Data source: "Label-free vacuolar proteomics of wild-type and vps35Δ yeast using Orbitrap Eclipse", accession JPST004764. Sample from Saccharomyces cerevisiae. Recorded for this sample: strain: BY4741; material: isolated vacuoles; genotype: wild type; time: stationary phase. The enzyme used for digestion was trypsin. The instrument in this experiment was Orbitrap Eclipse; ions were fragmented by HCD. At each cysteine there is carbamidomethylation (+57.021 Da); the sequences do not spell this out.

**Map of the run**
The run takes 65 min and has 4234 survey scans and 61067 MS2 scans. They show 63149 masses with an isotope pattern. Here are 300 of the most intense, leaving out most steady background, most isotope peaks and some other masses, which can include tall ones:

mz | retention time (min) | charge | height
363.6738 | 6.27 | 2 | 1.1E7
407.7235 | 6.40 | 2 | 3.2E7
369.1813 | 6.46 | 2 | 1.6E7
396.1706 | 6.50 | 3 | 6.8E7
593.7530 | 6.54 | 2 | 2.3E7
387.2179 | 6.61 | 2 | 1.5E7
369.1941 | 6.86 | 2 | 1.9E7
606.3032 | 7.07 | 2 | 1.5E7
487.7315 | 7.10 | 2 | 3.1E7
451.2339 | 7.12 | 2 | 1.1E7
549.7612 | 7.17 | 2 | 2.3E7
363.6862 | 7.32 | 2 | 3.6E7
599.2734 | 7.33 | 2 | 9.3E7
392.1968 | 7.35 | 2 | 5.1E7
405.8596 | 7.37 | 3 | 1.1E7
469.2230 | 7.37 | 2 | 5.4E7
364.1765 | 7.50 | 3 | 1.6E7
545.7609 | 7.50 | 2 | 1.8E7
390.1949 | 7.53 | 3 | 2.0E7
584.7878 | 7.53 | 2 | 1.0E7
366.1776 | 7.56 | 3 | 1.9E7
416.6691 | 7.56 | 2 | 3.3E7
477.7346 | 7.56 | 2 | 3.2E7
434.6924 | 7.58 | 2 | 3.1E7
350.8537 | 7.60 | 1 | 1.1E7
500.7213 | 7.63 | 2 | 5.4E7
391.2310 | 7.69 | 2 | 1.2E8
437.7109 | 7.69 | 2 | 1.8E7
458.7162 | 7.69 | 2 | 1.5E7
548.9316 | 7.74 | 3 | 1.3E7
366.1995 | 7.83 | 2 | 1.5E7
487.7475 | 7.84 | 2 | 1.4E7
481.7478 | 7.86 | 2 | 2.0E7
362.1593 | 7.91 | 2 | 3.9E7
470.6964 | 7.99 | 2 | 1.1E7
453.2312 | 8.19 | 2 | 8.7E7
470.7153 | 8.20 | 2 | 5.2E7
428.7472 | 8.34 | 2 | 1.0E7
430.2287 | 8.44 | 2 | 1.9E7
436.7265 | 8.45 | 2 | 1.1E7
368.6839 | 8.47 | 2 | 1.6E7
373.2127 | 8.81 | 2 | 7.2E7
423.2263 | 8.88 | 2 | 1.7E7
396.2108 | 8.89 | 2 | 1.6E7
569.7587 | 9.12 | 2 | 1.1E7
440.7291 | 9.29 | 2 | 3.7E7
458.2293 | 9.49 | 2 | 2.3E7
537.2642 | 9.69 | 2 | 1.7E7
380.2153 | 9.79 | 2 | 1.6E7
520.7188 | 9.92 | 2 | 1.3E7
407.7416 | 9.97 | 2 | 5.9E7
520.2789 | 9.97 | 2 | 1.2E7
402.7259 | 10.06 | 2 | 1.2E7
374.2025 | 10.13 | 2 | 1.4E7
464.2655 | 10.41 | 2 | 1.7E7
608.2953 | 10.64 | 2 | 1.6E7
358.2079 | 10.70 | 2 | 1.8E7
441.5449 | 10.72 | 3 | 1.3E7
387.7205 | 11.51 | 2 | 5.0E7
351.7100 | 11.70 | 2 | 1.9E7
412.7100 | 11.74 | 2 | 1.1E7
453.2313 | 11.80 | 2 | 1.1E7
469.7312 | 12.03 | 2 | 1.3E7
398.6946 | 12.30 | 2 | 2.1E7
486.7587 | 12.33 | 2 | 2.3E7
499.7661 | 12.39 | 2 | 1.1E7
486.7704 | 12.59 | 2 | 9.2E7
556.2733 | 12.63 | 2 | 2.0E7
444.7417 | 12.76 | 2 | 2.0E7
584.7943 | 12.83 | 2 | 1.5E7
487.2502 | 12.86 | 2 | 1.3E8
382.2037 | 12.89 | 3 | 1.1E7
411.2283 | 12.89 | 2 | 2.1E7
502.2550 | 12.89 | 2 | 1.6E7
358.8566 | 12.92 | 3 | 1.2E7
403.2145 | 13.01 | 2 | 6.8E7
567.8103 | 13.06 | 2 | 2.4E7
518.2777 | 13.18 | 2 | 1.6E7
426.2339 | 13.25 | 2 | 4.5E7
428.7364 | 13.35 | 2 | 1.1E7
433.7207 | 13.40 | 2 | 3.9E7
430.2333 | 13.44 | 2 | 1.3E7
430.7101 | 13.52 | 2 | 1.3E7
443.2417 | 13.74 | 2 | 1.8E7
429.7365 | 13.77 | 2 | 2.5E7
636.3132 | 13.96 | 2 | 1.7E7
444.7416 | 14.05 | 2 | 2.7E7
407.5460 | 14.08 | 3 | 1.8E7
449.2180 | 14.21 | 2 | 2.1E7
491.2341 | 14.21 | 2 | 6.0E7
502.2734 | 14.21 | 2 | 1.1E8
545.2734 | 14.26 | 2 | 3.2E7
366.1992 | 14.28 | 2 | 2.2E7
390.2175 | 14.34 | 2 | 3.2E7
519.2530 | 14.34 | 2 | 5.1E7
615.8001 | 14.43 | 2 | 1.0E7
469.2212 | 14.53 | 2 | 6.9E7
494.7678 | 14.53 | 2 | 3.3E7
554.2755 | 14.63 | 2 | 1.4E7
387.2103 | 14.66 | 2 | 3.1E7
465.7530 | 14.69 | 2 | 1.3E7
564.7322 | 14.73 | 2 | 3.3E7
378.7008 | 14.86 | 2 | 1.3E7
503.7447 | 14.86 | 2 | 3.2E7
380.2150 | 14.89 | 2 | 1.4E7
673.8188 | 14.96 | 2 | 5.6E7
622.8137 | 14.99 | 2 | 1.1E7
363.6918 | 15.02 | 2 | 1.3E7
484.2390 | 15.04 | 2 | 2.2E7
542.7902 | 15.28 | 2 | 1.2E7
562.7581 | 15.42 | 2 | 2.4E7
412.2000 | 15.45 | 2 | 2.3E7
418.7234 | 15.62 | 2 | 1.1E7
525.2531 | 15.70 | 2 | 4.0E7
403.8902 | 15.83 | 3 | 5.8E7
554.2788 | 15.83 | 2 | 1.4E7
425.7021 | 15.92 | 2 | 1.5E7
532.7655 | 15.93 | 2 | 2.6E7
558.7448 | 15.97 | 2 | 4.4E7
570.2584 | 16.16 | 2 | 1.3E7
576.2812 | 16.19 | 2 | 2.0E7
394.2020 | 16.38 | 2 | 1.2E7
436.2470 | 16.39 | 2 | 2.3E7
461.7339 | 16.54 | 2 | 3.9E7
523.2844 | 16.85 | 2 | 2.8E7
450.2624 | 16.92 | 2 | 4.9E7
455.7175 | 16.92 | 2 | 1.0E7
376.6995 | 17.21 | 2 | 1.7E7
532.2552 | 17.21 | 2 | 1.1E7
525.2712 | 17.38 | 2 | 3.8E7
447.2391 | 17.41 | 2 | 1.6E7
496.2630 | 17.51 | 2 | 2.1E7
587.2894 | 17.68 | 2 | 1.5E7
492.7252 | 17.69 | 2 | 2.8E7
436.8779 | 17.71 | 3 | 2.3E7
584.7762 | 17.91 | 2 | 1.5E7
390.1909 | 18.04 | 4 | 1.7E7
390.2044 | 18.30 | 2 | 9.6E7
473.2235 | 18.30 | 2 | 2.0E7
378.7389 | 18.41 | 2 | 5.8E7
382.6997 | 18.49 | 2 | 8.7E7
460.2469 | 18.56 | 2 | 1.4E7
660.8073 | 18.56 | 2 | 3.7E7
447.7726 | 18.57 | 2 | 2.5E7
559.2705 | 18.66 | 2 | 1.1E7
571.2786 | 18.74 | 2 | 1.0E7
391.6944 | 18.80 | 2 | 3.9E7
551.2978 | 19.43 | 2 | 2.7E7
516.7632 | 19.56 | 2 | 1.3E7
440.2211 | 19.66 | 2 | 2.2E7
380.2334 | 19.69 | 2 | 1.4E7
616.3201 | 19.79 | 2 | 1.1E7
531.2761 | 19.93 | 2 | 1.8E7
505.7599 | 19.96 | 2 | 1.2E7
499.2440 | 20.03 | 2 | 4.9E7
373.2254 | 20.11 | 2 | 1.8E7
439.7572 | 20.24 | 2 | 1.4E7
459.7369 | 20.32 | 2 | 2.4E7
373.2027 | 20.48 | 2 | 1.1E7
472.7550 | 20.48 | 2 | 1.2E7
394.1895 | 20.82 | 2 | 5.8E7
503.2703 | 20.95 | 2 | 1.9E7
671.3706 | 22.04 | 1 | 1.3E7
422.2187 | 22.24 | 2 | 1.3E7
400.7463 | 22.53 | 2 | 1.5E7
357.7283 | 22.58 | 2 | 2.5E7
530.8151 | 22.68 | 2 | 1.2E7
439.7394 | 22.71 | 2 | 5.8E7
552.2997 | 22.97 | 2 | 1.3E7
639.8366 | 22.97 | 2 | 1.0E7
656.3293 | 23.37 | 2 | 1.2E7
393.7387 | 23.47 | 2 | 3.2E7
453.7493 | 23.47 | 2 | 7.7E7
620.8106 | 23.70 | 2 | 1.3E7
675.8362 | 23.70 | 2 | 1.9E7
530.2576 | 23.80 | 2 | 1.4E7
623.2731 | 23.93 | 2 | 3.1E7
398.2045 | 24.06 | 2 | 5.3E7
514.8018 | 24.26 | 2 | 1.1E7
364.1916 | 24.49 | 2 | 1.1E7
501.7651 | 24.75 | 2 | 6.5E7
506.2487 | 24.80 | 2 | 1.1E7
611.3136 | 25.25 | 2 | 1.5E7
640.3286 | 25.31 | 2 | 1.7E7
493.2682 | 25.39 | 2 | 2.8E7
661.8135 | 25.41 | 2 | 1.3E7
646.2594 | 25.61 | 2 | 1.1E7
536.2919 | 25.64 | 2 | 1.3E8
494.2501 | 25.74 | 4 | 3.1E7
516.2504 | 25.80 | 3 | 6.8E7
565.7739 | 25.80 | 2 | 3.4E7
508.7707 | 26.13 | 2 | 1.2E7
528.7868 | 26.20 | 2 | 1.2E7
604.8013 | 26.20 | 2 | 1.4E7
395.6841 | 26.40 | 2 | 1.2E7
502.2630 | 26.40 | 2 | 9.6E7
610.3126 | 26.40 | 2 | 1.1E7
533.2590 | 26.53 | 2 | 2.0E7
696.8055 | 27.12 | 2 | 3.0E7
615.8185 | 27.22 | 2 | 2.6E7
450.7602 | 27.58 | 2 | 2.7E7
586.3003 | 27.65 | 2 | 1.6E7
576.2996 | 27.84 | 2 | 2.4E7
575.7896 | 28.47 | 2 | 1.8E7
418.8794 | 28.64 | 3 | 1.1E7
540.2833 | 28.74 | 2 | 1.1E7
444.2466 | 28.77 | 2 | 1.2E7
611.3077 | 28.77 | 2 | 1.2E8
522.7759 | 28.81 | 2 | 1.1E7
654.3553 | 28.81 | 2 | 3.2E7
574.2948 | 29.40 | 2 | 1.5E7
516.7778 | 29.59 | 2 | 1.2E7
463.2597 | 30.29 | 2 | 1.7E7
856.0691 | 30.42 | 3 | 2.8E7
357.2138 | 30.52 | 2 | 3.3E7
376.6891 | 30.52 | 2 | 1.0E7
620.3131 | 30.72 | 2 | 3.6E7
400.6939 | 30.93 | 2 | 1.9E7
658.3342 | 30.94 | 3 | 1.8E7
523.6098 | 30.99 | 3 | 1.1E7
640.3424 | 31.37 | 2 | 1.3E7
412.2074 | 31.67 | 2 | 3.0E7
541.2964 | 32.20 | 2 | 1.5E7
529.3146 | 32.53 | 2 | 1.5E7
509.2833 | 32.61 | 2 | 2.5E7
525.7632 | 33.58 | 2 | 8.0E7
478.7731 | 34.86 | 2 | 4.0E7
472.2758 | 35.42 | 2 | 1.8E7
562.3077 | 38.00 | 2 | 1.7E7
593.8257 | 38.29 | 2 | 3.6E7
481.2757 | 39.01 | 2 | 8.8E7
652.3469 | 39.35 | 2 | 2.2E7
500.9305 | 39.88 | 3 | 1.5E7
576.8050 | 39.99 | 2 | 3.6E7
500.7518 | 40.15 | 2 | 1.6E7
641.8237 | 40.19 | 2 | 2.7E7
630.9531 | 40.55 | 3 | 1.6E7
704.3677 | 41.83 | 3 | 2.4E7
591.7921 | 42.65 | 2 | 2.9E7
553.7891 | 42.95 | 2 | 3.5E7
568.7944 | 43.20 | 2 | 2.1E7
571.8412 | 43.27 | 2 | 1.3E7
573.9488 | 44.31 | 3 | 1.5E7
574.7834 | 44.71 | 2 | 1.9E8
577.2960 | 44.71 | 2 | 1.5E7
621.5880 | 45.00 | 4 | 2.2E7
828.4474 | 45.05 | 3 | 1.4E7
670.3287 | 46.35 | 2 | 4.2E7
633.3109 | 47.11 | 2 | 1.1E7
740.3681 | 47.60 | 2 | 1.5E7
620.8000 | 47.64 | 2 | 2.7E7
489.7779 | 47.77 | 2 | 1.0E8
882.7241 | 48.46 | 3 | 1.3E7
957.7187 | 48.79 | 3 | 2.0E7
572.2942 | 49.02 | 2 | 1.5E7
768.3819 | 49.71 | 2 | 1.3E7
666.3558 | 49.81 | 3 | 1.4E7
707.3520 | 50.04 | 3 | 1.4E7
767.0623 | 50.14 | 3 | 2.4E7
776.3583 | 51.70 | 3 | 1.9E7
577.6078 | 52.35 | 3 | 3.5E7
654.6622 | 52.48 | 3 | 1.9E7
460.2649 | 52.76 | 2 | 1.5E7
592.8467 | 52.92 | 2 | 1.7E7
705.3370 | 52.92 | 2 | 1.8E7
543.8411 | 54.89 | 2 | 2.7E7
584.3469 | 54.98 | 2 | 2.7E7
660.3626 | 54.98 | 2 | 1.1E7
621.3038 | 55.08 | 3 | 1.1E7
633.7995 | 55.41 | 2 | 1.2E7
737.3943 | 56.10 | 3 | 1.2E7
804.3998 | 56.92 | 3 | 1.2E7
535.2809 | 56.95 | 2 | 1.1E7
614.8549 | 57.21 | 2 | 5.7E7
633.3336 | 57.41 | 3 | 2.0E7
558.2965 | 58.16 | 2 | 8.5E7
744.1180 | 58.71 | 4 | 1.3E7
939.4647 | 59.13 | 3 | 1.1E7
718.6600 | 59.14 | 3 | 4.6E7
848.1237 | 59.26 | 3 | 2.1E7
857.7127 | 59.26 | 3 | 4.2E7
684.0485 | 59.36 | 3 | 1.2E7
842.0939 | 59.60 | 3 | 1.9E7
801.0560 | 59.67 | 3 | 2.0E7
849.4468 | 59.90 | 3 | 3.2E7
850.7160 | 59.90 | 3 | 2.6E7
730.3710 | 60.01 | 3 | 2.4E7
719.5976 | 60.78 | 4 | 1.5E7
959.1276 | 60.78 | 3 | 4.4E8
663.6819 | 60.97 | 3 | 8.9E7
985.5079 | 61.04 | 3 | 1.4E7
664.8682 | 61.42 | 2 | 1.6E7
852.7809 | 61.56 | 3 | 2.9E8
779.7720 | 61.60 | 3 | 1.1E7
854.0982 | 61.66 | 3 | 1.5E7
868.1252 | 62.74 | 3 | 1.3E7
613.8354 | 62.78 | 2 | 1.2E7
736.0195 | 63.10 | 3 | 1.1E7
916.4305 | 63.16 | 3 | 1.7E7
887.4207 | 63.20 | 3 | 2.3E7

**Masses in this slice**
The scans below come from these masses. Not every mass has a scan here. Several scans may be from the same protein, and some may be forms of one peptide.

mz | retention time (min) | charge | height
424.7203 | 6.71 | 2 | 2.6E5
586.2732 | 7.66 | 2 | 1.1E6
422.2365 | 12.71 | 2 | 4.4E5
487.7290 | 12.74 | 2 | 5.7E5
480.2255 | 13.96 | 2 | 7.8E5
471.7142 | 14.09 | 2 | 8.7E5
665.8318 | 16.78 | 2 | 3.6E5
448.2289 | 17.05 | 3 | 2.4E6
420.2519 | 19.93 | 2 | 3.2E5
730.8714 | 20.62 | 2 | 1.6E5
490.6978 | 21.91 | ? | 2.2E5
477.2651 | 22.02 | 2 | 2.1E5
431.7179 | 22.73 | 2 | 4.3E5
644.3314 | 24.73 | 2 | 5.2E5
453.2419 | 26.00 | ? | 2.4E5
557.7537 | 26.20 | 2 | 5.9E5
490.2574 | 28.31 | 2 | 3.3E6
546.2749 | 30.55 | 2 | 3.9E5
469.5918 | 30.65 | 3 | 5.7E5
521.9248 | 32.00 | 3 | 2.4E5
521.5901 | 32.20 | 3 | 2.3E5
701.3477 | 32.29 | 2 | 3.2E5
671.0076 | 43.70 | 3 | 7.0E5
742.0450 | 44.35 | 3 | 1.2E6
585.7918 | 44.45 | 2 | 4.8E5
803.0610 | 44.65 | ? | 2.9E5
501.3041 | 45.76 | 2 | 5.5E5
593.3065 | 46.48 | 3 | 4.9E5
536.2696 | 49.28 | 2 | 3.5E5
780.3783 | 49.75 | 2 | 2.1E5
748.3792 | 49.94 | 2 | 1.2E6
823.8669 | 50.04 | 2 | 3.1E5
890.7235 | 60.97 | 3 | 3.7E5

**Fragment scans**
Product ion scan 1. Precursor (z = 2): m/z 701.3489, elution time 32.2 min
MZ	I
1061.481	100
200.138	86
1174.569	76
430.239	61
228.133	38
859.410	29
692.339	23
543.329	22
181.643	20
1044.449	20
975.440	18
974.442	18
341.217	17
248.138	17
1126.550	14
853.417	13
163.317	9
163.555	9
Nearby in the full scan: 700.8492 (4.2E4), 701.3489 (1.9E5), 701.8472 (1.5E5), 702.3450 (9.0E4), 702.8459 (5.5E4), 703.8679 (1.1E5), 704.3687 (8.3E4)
Peak identities: 200.138 (a2), 228.133 (b2), 341.217 (b3), 430.239 (y4), 543.329 (y5), 692.339 (p-H2O²⁺), 859.410 (y8), 974.442 (y9), 975.440 (y9 isotope), 1044.449 (y10-NH3), 1061.481 (y10), 1174.569 (y11)
Likeliest peptide: NILSDNSDIPSAR
Assignment confidence: near certain, 99%
Close rivals: none

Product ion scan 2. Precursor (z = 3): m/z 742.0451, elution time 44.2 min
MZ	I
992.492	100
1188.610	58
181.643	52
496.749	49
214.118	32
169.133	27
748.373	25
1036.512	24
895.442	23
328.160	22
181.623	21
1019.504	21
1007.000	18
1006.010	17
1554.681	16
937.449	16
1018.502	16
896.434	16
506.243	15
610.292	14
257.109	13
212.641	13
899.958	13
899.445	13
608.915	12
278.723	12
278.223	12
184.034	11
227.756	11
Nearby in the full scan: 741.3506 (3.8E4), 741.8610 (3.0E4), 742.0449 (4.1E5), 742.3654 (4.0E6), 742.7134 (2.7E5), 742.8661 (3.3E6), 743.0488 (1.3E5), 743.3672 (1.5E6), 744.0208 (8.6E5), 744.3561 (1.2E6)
Peak identities: 214.118 (b2), 328.160 (b3), 496.749 (y8²⁺), 506.243 (y4), 748.373 (y6), 895.442 (y7), 899.445 (y16²⁺), 992.492 (y8), 1006.010 (y18²⁺), 1018.502 (b10-H2O), 1036.512 (b10), 1188.610 (y10)
Likeliest peptide: VNNVGQSHSIPVPFLETEEK
Assignment confidence: very likely, 90%
Close rivals: none

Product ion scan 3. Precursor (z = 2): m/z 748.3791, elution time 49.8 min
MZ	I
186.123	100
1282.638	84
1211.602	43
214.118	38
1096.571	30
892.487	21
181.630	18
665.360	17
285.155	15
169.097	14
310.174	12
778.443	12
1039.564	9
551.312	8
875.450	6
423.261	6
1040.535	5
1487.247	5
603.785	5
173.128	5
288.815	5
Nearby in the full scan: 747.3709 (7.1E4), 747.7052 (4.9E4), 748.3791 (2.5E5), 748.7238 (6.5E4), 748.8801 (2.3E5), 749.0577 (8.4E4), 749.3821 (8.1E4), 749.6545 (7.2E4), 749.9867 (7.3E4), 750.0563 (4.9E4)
Peak identities: 186.123 (a2), 214.118 (b2), 285.155 (b3), 310.174 (y2), 423.261 (y3), 551.312 (y4), 665.360 (y5), 778.443 (y6), 875.450 (y7-NH3), 892.487 (y7), 1039.564 (y8), 1096.571 (y9), 1211.602 (y10), 1282.638 (y11)
Likeliest peptide: NVADGFNLNQLYK
Assignment confidence: near certain, 99%
Close rivals: none

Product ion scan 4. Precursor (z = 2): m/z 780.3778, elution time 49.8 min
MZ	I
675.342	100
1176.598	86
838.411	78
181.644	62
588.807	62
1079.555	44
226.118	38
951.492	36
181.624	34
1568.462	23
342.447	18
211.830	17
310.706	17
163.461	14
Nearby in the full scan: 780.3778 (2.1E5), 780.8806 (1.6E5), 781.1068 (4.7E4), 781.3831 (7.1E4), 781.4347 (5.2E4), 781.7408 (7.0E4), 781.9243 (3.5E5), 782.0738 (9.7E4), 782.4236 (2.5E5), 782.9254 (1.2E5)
Peak identities: 226.118 (internal-PGA), 588.807 (y11²⁺), 675.342 (y6), 838.411 (y7), 951.492 (y8), 1079.555 (y10), 1176.598 (y11)
Likeliest peptide: YGYPGAIYPWTSGK
Assignment confidence: very likely, 90%
Close rivals: none

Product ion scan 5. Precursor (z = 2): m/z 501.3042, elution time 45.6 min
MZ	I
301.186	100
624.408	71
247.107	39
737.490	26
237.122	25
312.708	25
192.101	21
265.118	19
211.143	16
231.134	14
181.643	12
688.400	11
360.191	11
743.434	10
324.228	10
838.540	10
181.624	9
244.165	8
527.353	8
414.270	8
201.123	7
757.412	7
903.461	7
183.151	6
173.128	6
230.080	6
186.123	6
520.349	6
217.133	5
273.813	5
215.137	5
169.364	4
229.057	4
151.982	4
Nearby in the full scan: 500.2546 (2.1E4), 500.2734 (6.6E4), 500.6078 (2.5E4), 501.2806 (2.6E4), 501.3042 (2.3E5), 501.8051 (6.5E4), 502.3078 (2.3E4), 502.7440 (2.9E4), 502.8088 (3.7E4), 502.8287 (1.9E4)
Peak identities: 183.151 (internal-LP-CO), 186.123 (y2-H2O), 211.143 (internal-LP), 215.137 (internal-TL), 237.122 (a2), 247.107 (b2-H2O), 265.118 (b2), 301.186 (y3), 312.708 (y6²⁺), 324.228 (internal-LPL), 360.191 (b3-H2O), 414.270 (y4), 527.353 (y5), 624.408 (y6), 737.490 (y7), 838.540 (y8)
Likeliest peptide: YTLPLLPGK
Assignment confidence: near certain, 99%
Close rivals: none

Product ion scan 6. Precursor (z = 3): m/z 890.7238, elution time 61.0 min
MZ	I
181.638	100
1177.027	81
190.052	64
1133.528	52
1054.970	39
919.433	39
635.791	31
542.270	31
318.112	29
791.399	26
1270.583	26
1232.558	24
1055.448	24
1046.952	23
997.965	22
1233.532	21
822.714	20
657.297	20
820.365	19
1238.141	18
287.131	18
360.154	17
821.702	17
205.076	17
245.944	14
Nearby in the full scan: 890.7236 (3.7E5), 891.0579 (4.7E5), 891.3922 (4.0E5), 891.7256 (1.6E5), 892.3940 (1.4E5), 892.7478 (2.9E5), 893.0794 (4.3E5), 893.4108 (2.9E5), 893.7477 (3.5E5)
Peak identities: 190.052 (b1), 318.112 (b2), 360.154 (internal-PFD), 542.270 (y4), 635.791 (y10²⁺), 657.297 (y5), 820.365 (y6), 919.433 (y7), 1054.970 (y18²⁺), 1133.528 (y9), 1177.027 (y20²⁺), 1232.558 (y21-NH3²⁺), 1270.583 (y10)
Likeliest peptide: (+42.01)-M(+15.99)QPFDSGHDDLVHDVVYDFYGR
Assignment confidence: very likely, 90%
Close rivals: none

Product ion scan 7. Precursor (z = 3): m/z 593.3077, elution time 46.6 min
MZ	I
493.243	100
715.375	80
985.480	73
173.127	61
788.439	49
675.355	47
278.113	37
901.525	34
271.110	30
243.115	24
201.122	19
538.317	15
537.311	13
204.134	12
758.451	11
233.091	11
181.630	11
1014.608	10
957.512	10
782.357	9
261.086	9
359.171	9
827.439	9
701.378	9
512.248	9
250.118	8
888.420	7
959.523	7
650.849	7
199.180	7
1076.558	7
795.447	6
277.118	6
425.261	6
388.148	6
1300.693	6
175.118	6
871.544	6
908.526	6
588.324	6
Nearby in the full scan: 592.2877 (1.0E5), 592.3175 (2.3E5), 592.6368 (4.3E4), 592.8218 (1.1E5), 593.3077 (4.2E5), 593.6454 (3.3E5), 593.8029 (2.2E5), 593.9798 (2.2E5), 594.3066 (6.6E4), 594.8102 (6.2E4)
Peak identities: 175.118 (y1), 250.118 (a2), 261.086 (b2-NH3), 278.113 (b2), 359.171 (b3-H2O), 388.148 (internal-TGND), 425.261 (y3), 588.324 (y4), 650.849 (y11²⁺), 675.355 (y5), 701.378 (y12²⁺), 788.439 (y6), 901.525 (y7), 1014.608 (y8), 1300.693 (y11)
Likeliest peptide: YNVTGNDLLISYHIR
Assignment confidence: very likely, 90%
Close rivals: none

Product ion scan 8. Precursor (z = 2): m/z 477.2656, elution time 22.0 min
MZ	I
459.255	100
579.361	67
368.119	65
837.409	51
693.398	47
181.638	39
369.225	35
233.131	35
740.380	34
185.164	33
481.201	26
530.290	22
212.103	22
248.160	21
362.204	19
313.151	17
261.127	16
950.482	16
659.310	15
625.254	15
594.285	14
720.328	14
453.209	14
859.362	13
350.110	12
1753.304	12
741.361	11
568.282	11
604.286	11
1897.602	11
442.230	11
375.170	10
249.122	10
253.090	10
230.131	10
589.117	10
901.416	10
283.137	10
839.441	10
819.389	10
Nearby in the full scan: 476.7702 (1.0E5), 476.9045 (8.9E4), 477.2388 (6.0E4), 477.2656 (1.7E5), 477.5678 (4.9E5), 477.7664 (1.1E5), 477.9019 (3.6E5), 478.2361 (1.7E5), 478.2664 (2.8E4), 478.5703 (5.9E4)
Peak identities: 233.131 (a2), 261.127 (b2), 369.225 (y3), 375.170 (b3), 568.282 (b5-NH3), 579.361 (y5), 693.398 (y6)
Likeliest peptide: M(+15.99)INPLPPR
Assignment confidence: very likely, 90%
Close rivals: none
Probable second peptide in the scan: IDDHLGSYAPNTK, 3+, precursor 477.57. Ions: 248.160 (y2), 362.204 (y3), 459.255 (y4), 481.201 (b4), 530.290 (y5), 594.285 (b5), 837.409 (y8)

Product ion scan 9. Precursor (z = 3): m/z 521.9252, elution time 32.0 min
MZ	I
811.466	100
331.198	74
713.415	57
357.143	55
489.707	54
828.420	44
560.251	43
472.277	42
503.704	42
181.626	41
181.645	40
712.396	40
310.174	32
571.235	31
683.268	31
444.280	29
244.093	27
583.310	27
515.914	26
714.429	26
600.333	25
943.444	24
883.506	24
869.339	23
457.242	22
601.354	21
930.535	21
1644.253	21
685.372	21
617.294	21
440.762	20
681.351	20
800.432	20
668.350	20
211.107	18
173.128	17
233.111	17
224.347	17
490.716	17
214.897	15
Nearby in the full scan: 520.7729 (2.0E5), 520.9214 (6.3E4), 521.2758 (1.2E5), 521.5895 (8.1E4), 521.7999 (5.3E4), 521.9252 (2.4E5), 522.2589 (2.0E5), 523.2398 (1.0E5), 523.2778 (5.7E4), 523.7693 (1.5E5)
Peak identities: 331.198 (y3), 440.762 (y7²⁺), 444.280 (y4), 503.704 (b8²⁺), 515.914 (p-NH3³⁺), 560.251 (b9²⁺), 683.268 (b6), 869.339 (b7)
Likeliest peptide: DSDHVEWHIIPSK picked at isotope +1
Assignment confidence: likely, 75%
Close rivals: other (long shot, 25%)

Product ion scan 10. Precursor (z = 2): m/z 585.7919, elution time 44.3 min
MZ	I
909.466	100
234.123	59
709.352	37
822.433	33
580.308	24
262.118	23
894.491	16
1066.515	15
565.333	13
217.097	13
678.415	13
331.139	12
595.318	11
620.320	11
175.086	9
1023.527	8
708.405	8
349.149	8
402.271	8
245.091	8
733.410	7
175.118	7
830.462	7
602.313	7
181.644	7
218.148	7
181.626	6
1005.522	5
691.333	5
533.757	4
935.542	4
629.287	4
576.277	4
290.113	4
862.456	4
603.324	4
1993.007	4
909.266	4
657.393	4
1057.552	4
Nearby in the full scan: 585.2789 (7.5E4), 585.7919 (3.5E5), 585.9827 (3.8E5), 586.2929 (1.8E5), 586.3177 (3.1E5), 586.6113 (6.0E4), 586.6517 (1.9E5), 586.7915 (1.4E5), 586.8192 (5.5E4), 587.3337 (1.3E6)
Peak identities: 175.118 (y1), 234.123 (a2), 245.091 (b2-NH3), 262.118 (b2), 331.139 (b3-H2O), 349.149 (b3), 580.308 (y4), 691.333 (y5-H2O), 709.352 (y5), 822.433 (y6), 909.466 (y7)
Likeliest peptide: NFSIEYLER
Assignment confidence: near certain, 99%
Close rivals: none

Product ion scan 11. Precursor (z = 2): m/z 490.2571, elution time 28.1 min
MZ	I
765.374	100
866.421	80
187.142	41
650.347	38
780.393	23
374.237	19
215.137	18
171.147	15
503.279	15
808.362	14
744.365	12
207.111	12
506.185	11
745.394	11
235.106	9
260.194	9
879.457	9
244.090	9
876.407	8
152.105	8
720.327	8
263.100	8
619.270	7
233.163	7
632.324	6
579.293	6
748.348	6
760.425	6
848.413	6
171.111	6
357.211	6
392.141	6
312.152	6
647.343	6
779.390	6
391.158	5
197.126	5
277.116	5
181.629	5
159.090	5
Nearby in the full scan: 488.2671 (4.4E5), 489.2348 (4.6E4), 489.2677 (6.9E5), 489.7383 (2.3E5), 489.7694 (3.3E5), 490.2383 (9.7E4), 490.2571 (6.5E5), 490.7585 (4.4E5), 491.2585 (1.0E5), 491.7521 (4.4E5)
Peak identities: 187.142 (a2), 197.126 (b2-H2O), 215.137 (b2), 235.106 (internal-DF-CO), 244.090 (internal-EN), 260.194 (y2), 263.100 (internal-DF), 277.116 (internal-FE), 312.152 (b3-H2O), 357.211 (y3-NH3), 374.237 (y3), 391.158 (internal-FEN), 392.141 (internal-DFE), 503.279 (y4), 506.185 (internal-DFEN), 650.347 (y5), 748.348 (y6-NH3), 765.374 (y6), 848.413 (y7-H2O), 866.421 (y7)
Likeliest peptide: LTDFENLK
Assignment confidence: near certain, 99%
Close rivals: none

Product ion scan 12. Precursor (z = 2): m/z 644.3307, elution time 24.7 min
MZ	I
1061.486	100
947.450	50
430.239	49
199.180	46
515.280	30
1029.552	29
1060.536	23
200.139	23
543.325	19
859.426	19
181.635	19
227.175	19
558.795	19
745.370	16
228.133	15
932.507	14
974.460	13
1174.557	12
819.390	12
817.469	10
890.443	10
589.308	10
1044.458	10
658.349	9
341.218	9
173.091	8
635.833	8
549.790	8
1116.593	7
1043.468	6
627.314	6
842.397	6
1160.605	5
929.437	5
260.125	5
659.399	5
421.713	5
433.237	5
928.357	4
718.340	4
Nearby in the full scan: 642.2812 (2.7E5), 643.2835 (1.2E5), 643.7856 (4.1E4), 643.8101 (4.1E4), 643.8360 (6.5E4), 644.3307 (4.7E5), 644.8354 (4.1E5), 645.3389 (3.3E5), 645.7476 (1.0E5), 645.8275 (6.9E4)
Compared with scan 1, this peptide measures about 114.04 Da lighter. The peaks in common include scan 1's y4, y5, y8, y9, y10 and y11. Moved by the same mass: scan 1's b3 to 227.175 (b2 here).
Peak identities: 199.180 (a2), 227.175 (b2), 430.239 (y4), 543.325 (y5), 658.349 (y6), 745.370 (y7), 842.397 (y8-NH3), 859.426 (y8), 974.460 (y9), 1043.468 (y10-H2O), 1044.458 (y10-NH3), 1061.486 (y10), 1174.557 (y11)
Likeliest peptide: ILSDNSDIPSAR
Assignment confidence: near certain, 99%
Close rivals: none

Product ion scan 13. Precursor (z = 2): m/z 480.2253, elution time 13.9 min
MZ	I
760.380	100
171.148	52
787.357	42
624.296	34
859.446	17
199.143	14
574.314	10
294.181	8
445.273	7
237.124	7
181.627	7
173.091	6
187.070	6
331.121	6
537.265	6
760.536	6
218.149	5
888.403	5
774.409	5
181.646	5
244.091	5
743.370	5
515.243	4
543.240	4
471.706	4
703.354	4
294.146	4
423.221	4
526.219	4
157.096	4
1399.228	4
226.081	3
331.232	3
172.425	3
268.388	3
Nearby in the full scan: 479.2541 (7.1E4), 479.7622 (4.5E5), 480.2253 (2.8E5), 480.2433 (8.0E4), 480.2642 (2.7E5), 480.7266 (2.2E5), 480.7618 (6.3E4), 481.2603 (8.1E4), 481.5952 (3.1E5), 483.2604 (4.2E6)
Peak identities: 173.091 (b2), 294.181 (y2), 331.121 (internal-SNE), 423.221 (y3), 471.706 (p-NH3²⁺), 537.265 (y4), 624.296 (y5), 787.357 (y6), 888.403 (y7)
Likeliest peptide: ATYSNEFK
Assignment confidence: near certain, 99%
Close rivals: none

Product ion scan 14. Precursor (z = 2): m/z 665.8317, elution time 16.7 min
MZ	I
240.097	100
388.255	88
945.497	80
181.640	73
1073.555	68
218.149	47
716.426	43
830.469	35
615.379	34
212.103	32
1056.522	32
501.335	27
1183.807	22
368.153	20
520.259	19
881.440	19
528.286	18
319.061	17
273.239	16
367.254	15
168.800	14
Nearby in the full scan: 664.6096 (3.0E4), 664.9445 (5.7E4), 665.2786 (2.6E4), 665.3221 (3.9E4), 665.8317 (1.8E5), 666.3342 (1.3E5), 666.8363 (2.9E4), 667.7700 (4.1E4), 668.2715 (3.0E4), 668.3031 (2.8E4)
Peak identities: 218.149 (y2), 240.097 (b2-H2O), 368.153 (b3-H2O), 388.255 (y4), 501.335 (y5), 615.379 (y6), 716.426 (y7), 830.469 (y8), 945.497 (y9), 1056.522 (y10-NH3), 1073.555 (y10)
Likeliest peptide: EQQDNTNIGLAK
Assignment confidence: near certain, 99%
Close rivals: none

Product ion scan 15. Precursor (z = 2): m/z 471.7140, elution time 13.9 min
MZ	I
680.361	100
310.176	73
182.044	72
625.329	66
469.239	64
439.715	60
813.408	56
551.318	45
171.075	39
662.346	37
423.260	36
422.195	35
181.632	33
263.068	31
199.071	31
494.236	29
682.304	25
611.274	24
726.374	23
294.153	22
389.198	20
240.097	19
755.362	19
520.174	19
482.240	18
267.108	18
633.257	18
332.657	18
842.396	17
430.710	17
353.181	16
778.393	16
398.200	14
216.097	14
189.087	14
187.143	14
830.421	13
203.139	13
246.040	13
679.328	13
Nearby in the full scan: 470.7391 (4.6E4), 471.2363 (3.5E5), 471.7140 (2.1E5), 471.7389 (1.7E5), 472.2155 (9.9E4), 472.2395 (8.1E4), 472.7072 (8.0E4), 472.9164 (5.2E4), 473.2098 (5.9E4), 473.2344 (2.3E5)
Peak identities: 199.071 (b2-CH4SO), 263.068 (b2), 310.176 (y2), 423.260 (y3), 439.715 (p-CH4SO²⁺), 520.174 (b4), 551.318 (y4), 633.257 (b5), 662.346 (y5-H2O), 680.361 (y5)
Likeliest peptide: DM(+15.99)EQLYK
Assignment confidence: near certain, 98%
Close rivals: none

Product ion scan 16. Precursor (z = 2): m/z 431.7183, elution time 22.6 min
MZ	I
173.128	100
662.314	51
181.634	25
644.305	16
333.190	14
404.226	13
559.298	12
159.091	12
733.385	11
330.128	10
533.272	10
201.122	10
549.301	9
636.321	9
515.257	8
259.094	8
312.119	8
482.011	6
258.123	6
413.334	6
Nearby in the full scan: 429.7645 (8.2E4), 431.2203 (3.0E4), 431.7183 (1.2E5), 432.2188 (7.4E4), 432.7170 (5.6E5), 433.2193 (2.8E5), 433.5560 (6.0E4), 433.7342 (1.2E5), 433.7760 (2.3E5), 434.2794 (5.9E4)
Peak identities: 159.091 (W immonium), 173.128 (a2), 201.122 (b2), 258.123 (internal-AW), 312.119 (internal-EEA-H2O), 330.128 (internal-EEA), 333.190 (y2), 404.226 (y3), 515.257 (y4-H2O), 533.272 (y4), 644.305 (y5-H2O), 662.314 (y5)
Likeliest peptide: SLEEAWK
Assignment confidence: near certain, 98%
Close rivals: none

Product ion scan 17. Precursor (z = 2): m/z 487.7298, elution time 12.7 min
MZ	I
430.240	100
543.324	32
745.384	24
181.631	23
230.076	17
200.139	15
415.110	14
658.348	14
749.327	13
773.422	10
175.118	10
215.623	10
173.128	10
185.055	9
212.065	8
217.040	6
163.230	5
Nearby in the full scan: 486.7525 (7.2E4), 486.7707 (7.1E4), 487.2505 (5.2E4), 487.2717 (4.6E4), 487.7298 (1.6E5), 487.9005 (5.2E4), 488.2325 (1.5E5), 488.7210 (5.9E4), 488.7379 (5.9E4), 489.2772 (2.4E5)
Compared with scan 12, this peptide measures about 313.20 Da lighter. Shared peaks include scan 12's y4, y5, y6 and y7.
Peak identities: 175.118 (y1), 212.065 (b2-H2O), 215.623 (y4²⁺), 230.076 (b2), 415.110 (b4-NH3), 430.240 (y4), 543.324 (y5), 658.348 (y6), 745.384 (y7)
Likeliest peptide: DNSDIPSAR
Assignment confidence: near certain, 99%
Close rivals: none

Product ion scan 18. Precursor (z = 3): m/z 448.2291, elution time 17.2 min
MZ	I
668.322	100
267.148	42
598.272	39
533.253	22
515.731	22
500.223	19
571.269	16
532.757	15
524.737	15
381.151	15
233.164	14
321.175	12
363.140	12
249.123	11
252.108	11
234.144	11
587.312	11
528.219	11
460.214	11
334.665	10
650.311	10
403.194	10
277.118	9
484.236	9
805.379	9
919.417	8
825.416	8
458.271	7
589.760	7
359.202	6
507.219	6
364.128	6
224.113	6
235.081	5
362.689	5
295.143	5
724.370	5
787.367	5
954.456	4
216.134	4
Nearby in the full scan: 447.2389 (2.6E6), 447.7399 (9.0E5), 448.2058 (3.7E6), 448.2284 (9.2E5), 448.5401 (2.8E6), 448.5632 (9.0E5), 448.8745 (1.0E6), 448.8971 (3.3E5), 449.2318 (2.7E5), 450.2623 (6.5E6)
Peak identities: 233.164 (a2), 359.202 (y3), 362.689 (y6²⁺), 458.271 (y4), 532.757 (y9-H2O²⁺), 533.253 (y9-NH3²⁺), 587.312 (y5), 724.370 (y6), 825.416 (y7), 954.456 (y8)
Likeliest peptide: FLQETHEVSPR
Assignment confidence: near certain, 99%
Close rivals: none

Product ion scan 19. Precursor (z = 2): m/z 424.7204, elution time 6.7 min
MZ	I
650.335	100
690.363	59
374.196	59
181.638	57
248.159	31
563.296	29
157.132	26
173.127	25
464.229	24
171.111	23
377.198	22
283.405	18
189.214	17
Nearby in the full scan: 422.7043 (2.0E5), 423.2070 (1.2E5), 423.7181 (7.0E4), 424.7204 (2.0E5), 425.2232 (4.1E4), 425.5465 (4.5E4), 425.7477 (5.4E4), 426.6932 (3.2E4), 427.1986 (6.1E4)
Peak identities: 171.111 (a2), 248.159 (y2), 374.196 (y7²⁺), 377.198 (y3), 464.229 (y4), 563.296 (y5), 650.335 (y6)
Likeliest peptide: TPSVSETK
Assignment confidence: near certain, 99%
Close rivals: none

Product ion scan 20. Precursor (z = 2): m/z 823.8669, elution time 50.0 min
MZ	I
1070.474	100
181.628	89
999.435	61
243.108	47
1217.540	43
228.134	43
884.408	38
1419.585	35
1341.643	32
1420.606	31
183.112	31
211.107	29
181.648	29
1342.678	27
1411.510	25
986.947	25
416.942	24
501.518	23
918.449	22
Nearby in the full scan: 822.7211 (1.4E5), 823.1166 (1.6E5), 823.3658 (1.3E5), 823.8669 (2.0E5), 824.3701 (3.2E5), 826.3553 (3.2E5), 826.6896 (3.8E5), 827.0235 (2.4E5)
Peak identities: 211.107 (b2-NH3), 228.134 (b2), 243.108 (y2), 884.408 (y8), 999.435 (y9), 1070.474 (y10), 1217.540 (y11)
Likeliest peptide: LNDSFADDLENGLHS
Assignment confidence: very likely, 90%
Close rivals: none

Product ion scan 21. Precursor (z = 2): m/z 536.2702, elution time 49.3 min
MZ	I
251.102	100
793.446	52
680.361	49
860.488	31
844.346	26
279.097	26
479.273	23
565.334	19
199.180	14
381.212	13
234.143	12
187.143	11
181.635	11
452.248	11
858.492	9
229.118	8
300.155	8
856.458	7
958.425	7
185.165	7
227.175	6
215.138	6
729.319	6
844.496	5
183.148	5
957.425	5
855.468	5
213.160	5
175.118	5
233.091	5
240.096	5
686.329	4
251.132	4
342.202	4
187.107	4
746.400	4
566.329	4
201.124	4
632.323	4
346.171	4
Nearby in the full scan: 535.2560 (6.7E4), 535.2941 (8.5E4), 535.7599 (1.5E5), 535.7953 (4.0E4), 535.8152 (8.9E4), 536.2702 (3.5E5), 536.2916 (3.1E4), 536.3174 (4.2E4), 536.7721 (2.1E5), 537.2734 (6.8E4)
Peak identities: 201.124 (internal-ID-CO), 229.118 (internal-ID), 234.143 (y2), 251.102 (a2), 279.097 (b2), 300.155 (internal-DLA), 342.202 (internal-IDL), 381.212 (y3), 452.248 (y4), 565.334 (y5), 680.361 (y6), 793.446 (y7)
Likeliest peptide: DYIDLAFSK
Assignment confidence: near certain, 99%
Close rivals: none

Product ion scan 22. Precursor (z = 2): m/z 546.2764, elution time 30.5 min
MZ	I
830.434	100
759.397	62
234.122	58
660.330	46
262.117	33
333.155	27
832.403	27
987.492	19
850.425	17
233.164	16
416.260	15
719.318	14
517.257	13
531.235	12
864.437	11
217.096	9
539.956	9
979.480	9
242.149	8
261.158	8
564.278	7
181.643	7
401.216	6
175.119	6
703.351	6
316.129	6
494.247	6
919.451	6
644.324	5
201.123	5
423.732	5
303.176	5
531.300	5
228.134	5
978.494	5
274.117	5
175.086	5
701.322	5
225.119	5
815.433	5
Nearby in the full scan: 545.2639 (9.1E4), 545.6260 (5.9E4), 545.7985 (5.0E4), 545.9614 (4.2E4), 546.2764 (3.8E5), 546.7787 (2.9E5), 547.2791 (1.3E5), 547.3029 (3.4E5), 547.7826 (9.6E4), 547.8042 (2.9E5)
Peak identities: 175.119 (y1), 234.122 (a2), 242.149 (internal-LQ), 262.117 (b2), 303.176 (y2), 316.129 (b3-NH3), 333.155 (b3), 416.260 (y3), 660.330 (y5), 759.397 (y6), 830.434 (y7)
Likeliest peptide: NFAVEDLQR
Assignment confidence: near certain, 99%
Close rivals: none

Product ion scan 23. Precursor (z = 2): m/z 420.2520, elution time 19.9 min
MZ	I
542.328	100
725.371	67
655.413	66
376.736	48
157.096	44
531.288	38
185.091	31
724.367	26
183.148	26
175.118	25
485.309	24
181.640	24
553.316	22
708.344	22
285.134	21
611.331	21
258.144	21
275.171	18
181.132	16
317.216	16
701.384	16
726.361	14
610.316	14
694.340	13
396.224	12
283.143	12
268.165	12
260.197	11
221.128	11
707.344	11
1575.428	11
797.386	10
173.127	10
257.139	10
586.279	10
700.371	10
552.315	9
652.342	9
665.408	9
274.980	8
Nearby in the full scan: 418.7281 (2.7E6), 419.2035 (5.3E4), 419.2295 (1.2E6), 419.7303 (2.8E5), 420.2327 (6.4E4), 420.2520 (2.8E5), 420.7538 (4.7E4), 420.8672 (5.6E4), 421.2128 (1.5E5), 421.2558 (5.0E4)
Peak identities: 157.096 (a2), 185.091 (b2), 258.144 (y2-NH3), 268.165 (internal-PLG), 275.171 (y2), 376.736 (y7²⁺), 396.224 (internal-GPLQ), 485.309 (y4), 542.328 (y5), 655.413 (y6)
Likeliest peptide: SPLGPLQK
Assignment confidence: near certain, 99%
Close rivals: none

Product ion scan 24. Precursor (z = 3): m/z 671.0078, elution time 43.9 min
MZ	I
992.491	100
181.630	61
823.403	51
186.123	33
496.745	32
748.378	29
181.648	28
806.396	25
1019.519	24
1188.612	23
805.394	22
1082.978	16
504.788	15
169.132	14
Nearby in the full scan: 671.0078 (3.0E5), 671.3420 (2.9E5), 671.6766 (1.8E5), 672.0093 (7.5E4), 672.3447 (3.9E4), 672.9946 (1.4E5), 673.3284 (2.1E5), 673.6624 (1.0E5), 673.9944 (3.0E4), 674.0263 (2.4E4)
Relative to scan 2, the neutral mass is about 213.11 Da lighter. The peaks in common include scan 2's y6, y8, y8²⁺ and y10. Moved by the same mass: that scan's b10 to 823.403 (b8 here).
Peak identities: 186.123 (a2), 496.745 (y8²⁺), 748.378 (y6), 805.394 (b8-H2O), 823.403 (b8), 992.491 (y8), 1019.519 (b10), 1188.612 (y10)
Likeliest peptide: NVGQSHSIPVPFLETEEK
Assignment confidence: toss-up, 60%
Close rivals: other (toss-up, 40%)

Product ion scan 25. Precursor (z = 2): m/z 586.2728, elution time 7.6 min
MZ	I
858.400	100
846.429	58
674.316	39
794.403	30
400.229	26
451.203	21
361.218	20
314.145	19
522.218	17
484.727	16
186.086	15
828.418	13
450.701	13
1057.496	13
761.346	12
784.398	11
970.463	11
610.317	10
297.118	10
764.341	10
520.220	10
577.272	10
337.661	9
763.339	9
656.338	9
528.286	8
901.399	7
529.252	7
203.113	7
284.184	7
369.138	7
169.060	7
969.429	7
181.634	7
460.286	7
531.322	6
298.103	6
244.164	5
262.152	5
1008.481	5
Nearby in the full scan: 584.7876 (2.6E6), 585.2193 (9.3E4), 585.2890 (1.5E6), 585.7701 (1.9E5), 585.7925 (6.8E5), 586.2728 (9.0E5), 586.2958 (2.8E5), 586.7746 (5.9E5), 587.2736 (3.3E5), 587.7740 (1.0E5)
Peak identities: 169.060 (b2-NH3), 186.086 (b2), 244.164 (y2), 297.118 (b3-NH3), 314.145 (b3), 337.661 (y6²⁺), 484.727 (y9-H2O²⁺), 610.317 (y6-CH4SO), 674.316 (y6), 761.346 (y7), 763.339 (b8-H2O), 794.403 (y8-CH4SO), 858.400 (y8), 969.429 (y9-NH3)
Likeliest peptide: ANQPSPGEM(+15.99)PK
Assignment confidence: near certain, 99%
Close rivals: none
Probable second peptide in the scan: ISGEQQQPAGR, 2+, precursor 585.80. Ions: 400.229 (y4), 528.286 (y5), 784.398 (y7), 970.463 (y9), 1057.496 (y10)

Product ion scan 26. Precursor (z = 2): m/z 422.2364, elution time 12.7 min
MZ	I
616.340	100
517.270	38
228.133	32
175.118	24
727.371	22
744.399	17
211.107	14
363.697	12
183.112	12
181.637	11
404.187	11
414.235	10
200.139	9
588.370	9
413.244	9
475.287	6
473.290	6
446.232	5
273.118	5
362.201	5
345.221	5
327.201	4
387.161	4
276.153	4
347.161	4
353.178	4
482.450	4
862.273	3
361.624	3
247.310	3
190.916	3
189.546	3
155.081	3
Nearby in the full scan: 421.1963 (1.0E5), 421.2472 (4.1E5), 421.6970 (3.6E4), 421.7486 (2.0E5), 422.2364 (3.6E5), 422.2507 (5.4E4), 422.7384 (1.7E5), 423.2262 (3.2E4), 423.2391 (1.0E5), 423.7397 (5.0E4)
Peak identities: 175.118 (y1), 200.139 (a2), 211.107 (b2-NH3), 228.133 (b2), 273.118 (y2-NH3), 327.201 (b3), 363.697 (y6-H2O²⁺), 387.161 (y3-NH3), 404.187 (y3), 517.270 (y4), 616.340 (y5), 727.371 (y6-NH3), 744.399 (y6)
Likeliest peptide: VQVLNDR
Assignment confidence: very likely, 95%
Close rivals: none

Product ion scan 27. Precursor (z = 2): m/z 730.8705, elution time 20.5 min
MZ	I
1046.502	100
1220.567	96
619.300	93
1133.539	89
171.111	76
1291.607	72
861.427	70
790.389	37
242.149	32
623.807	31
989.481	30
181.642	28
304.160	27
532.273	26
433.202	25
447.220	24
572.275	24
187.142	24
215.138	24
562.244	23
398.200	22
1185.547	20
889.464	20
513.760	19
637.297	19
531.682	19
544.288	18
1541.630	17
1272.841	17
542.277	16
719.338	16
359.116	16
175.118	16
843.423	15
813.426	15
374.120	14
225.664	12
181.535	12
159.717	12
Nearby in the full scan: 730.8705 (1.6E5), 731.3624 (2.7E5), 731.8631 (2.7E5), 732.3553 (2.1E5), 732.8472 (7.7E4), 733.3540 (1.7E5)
Peak identities: none
Likeliest peptide: no peptide assigned

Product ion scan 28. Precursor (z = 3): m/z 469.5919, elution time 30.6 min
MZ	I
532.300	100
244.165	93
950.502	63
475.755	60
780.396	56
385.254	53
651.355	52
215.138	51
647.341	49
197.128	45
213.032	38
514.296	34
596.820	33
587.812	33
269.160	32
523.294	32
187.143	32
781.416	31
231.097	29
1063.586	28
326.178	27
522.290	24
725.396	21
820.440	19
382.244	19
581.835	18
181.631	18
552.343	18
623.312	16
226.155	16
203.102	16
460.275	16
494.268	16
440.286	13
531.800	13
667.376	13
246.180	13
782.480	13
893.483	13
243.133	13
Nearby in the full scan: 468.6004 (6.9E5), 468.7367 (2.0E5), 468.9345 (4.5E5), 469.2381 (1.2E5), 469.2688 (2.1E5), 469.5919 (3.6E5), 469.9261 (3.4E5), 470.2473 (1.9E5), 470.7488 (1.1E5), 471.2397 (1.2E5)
Peak identities: 187.143 (a2), 197.128 (b2-H2O), 203.102 (internal-TE-CO), 215.138 (b2), 231.097 (internal-TE), 243.133 (internal-EL), 326.178 (y5²⁺), 385.254 (y3), 475.755 (y8²⁺), 523.294 (y9-H2O²⁺), 532.300 (y9²⁺), 587.812 (y10-H2O²⁺), 596.820 (y10²⁺), 647.341 (y11²⁺), 651.355 (y5), 780.396 (y6), 950.502 (y8), 1063.586 (y9)
Likeliest peptide: ITELGLEHEPLR
Assignment confidence: near certain, 99%
Close rivals: none

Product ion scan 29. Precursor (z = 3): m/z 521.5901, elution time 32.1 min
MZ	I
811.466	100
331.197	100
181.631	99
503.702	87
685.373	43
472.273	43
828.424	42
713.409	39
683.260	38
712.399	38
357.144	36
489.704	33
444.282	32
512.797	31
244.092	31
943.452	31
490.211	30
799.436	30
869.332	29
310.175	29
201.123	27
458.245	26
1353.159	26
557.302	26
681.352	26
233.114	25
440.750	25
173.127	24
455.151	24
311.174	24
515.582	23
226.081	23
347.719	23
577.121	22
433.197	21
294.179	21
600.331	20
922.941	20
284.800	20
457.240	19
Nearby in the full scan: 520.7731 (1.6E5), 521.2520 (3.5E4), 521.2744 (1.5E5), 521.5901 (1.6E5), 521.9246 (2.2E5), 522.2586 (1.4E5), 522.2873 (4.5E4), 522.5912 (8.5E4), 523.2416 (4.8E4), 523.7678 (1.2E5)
Peak identities: 331.197 (y3), 347.719 (y6²⁺), 440.750 (y7²⁺), 444.282 (y4), 455.151 (b4), 503.702 (b8²⁺), 515.582 (p-H2O³⁺), 683.260 (b6), 869.332 (b7)
Likeliest peptide: DSDHVEWHIIPSK
Assignment confidence: near certain, 99%
Close rivals: none

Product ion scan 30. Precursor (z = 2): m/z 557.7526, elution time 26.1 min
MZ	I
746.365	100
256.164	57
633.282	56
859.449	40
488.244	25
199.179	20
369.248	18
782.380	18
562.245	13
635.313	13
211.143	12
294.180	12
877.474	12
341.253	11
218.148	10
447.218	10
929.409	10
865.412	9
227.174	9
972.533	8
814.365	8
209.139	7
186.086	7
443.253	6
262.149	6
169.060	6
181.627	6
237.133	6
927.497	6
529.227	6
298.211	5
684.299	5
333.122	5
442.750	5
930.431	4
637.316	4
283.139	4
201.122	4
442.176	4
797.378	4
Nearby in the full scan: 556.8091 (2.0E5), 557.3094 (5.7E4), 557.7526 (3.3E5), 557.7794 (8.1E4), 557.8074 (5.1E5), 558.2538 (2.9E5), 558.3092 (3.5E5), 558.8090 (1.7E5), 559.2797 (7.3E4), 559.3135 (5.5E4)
Peak identities: 169.060 (b2-NH3), 186.086 (b2), 262.149 (y2), 333.122 (b3), 488.244 (y4), 635.313 (y5), 782.380 (y6), 865.412 (y7-CH4SO), 929.409 (y7)
Likeliest peptide: GQM(+15.99)FFPESR
Assignment confidence: near certain, 99%
Close rivals: none

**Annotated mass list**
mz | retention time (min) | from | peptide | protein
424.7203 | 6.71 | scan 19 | TPSVSETK | TOP2
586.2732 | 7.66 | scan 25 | ANQPSPGEM(+15.99)PK | RMD8
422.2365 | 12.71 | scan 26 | VQVLNDR | RMD8
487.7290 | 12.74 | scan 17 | DNSDIPSAR | RMD8
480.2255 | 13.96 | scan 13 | ATYSNEFK | SEH1
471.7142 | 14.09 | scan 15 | DM(+15.99)EQLYK | YDL124W
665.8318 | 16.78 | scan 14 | EQQDNTNIGLAK | ATH1
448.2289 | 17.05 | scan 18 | FLQETHEVSPR | RMD8
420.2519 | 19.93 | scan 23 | SPLGPLQK | YDL124W
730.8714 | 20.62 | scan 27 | unknown | -
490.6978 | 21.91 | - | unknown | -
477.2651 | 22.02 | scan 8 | M(+15.99)INPLPPR | RMD8
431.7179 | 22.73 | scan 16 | SLEEAWK | YDL124W
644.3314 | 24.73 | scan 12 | ILSDNSDIPSAR | RMD8
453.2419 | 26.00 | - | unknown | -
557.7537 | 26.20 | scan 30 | GQM(+15.99)FFPESR | GPD1
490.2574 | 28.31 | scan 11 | LTDFENLK | GAS5
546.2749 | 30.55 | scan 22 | NFAVEDLQR | YDL124W
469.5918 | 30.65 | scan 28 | ITELGLEHEPLR | YDL124W
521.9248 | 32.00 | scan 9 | DSDHVEWHIIPSK picked at isotope +1 (uncertain) | YJL132W, if the peptide is right
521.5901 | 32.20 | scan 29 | DSDHVEWHIIPSK | YJL132W
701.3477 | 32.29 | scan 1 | NILSDNSDIPSAR | RMD8
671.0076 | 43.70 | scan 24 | NVGQSHSIPVPFLETEEK (uncertain) | IFA38 (or a close relative), if the peptide is right
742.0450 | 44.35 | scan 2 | VNNVGQSHSIPVPFLETEEK | IFA38 (or a close relative)
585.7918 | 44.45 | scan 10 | NFSIEYLER | ARA1
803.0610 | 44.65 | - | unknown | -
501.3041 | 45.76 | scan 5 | YTLPLLPGK | RMD8
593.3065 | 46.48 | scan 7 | YNVTGNDLLISYHIR | ARA1
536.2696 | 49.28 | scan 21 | DYIDLAFSK | TOP2
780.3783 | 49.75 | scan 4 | YGYPGAIYPWTSGK | ATH1
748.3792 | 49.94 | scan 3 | NVADGFNLNQLYK | RMD8
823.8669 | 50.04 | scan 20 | LNDSFADDLENGLHS | YCL012C
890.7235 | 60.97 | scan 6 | (+42.01)-M(+15.99)QPFDSGHDDLVHDVVYDFYGR | SEH1

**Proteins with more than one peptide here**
- Scans 1, 3, 5, 8, 12, 17, 18, 25 and 26: 9 peptides of Sporulation protein RMD8 (RMD8, P43620). These scans cover residues 5-15, 89-101, 126-133, 195-218, 228-236 and 601-607 of its 662 residues.
- Scans 4 and 14: 2 peptides of Periplasmic acid trehalase ATH1 (ATH1, P48016). These scans cover residues 420-431 and 552-565 of its 1211 residues.
- Scans 6 and 13: 2 peptides of Nucleoporin SEH1 (SEH1, P53011). These scans cover residues 1-22 and 333-340 of its 349 residues.
- Scans 7 and 10: 2 peptides of D-arabinose dehydrogenase [NAD(P)+] heavy chain (ARA1, P38115). These scans cover residues 193-201 and 263-277 of its 344 residues.
- Scans 15, 16, 22, 23 and 28: 5 peptides of NADPH-dependent alpha-keto amide reductase (YDL124W, Q07551). These scans cover residues 134-147, 158-166, 208-215 and 284-295 of its 312 residues.
- Scans 19 and 21: 2 peptides of DNA topoisomerase 2 (TOP2, P06786). These scans cover residues 636-644 and 1250-1257 of its 1428 residues.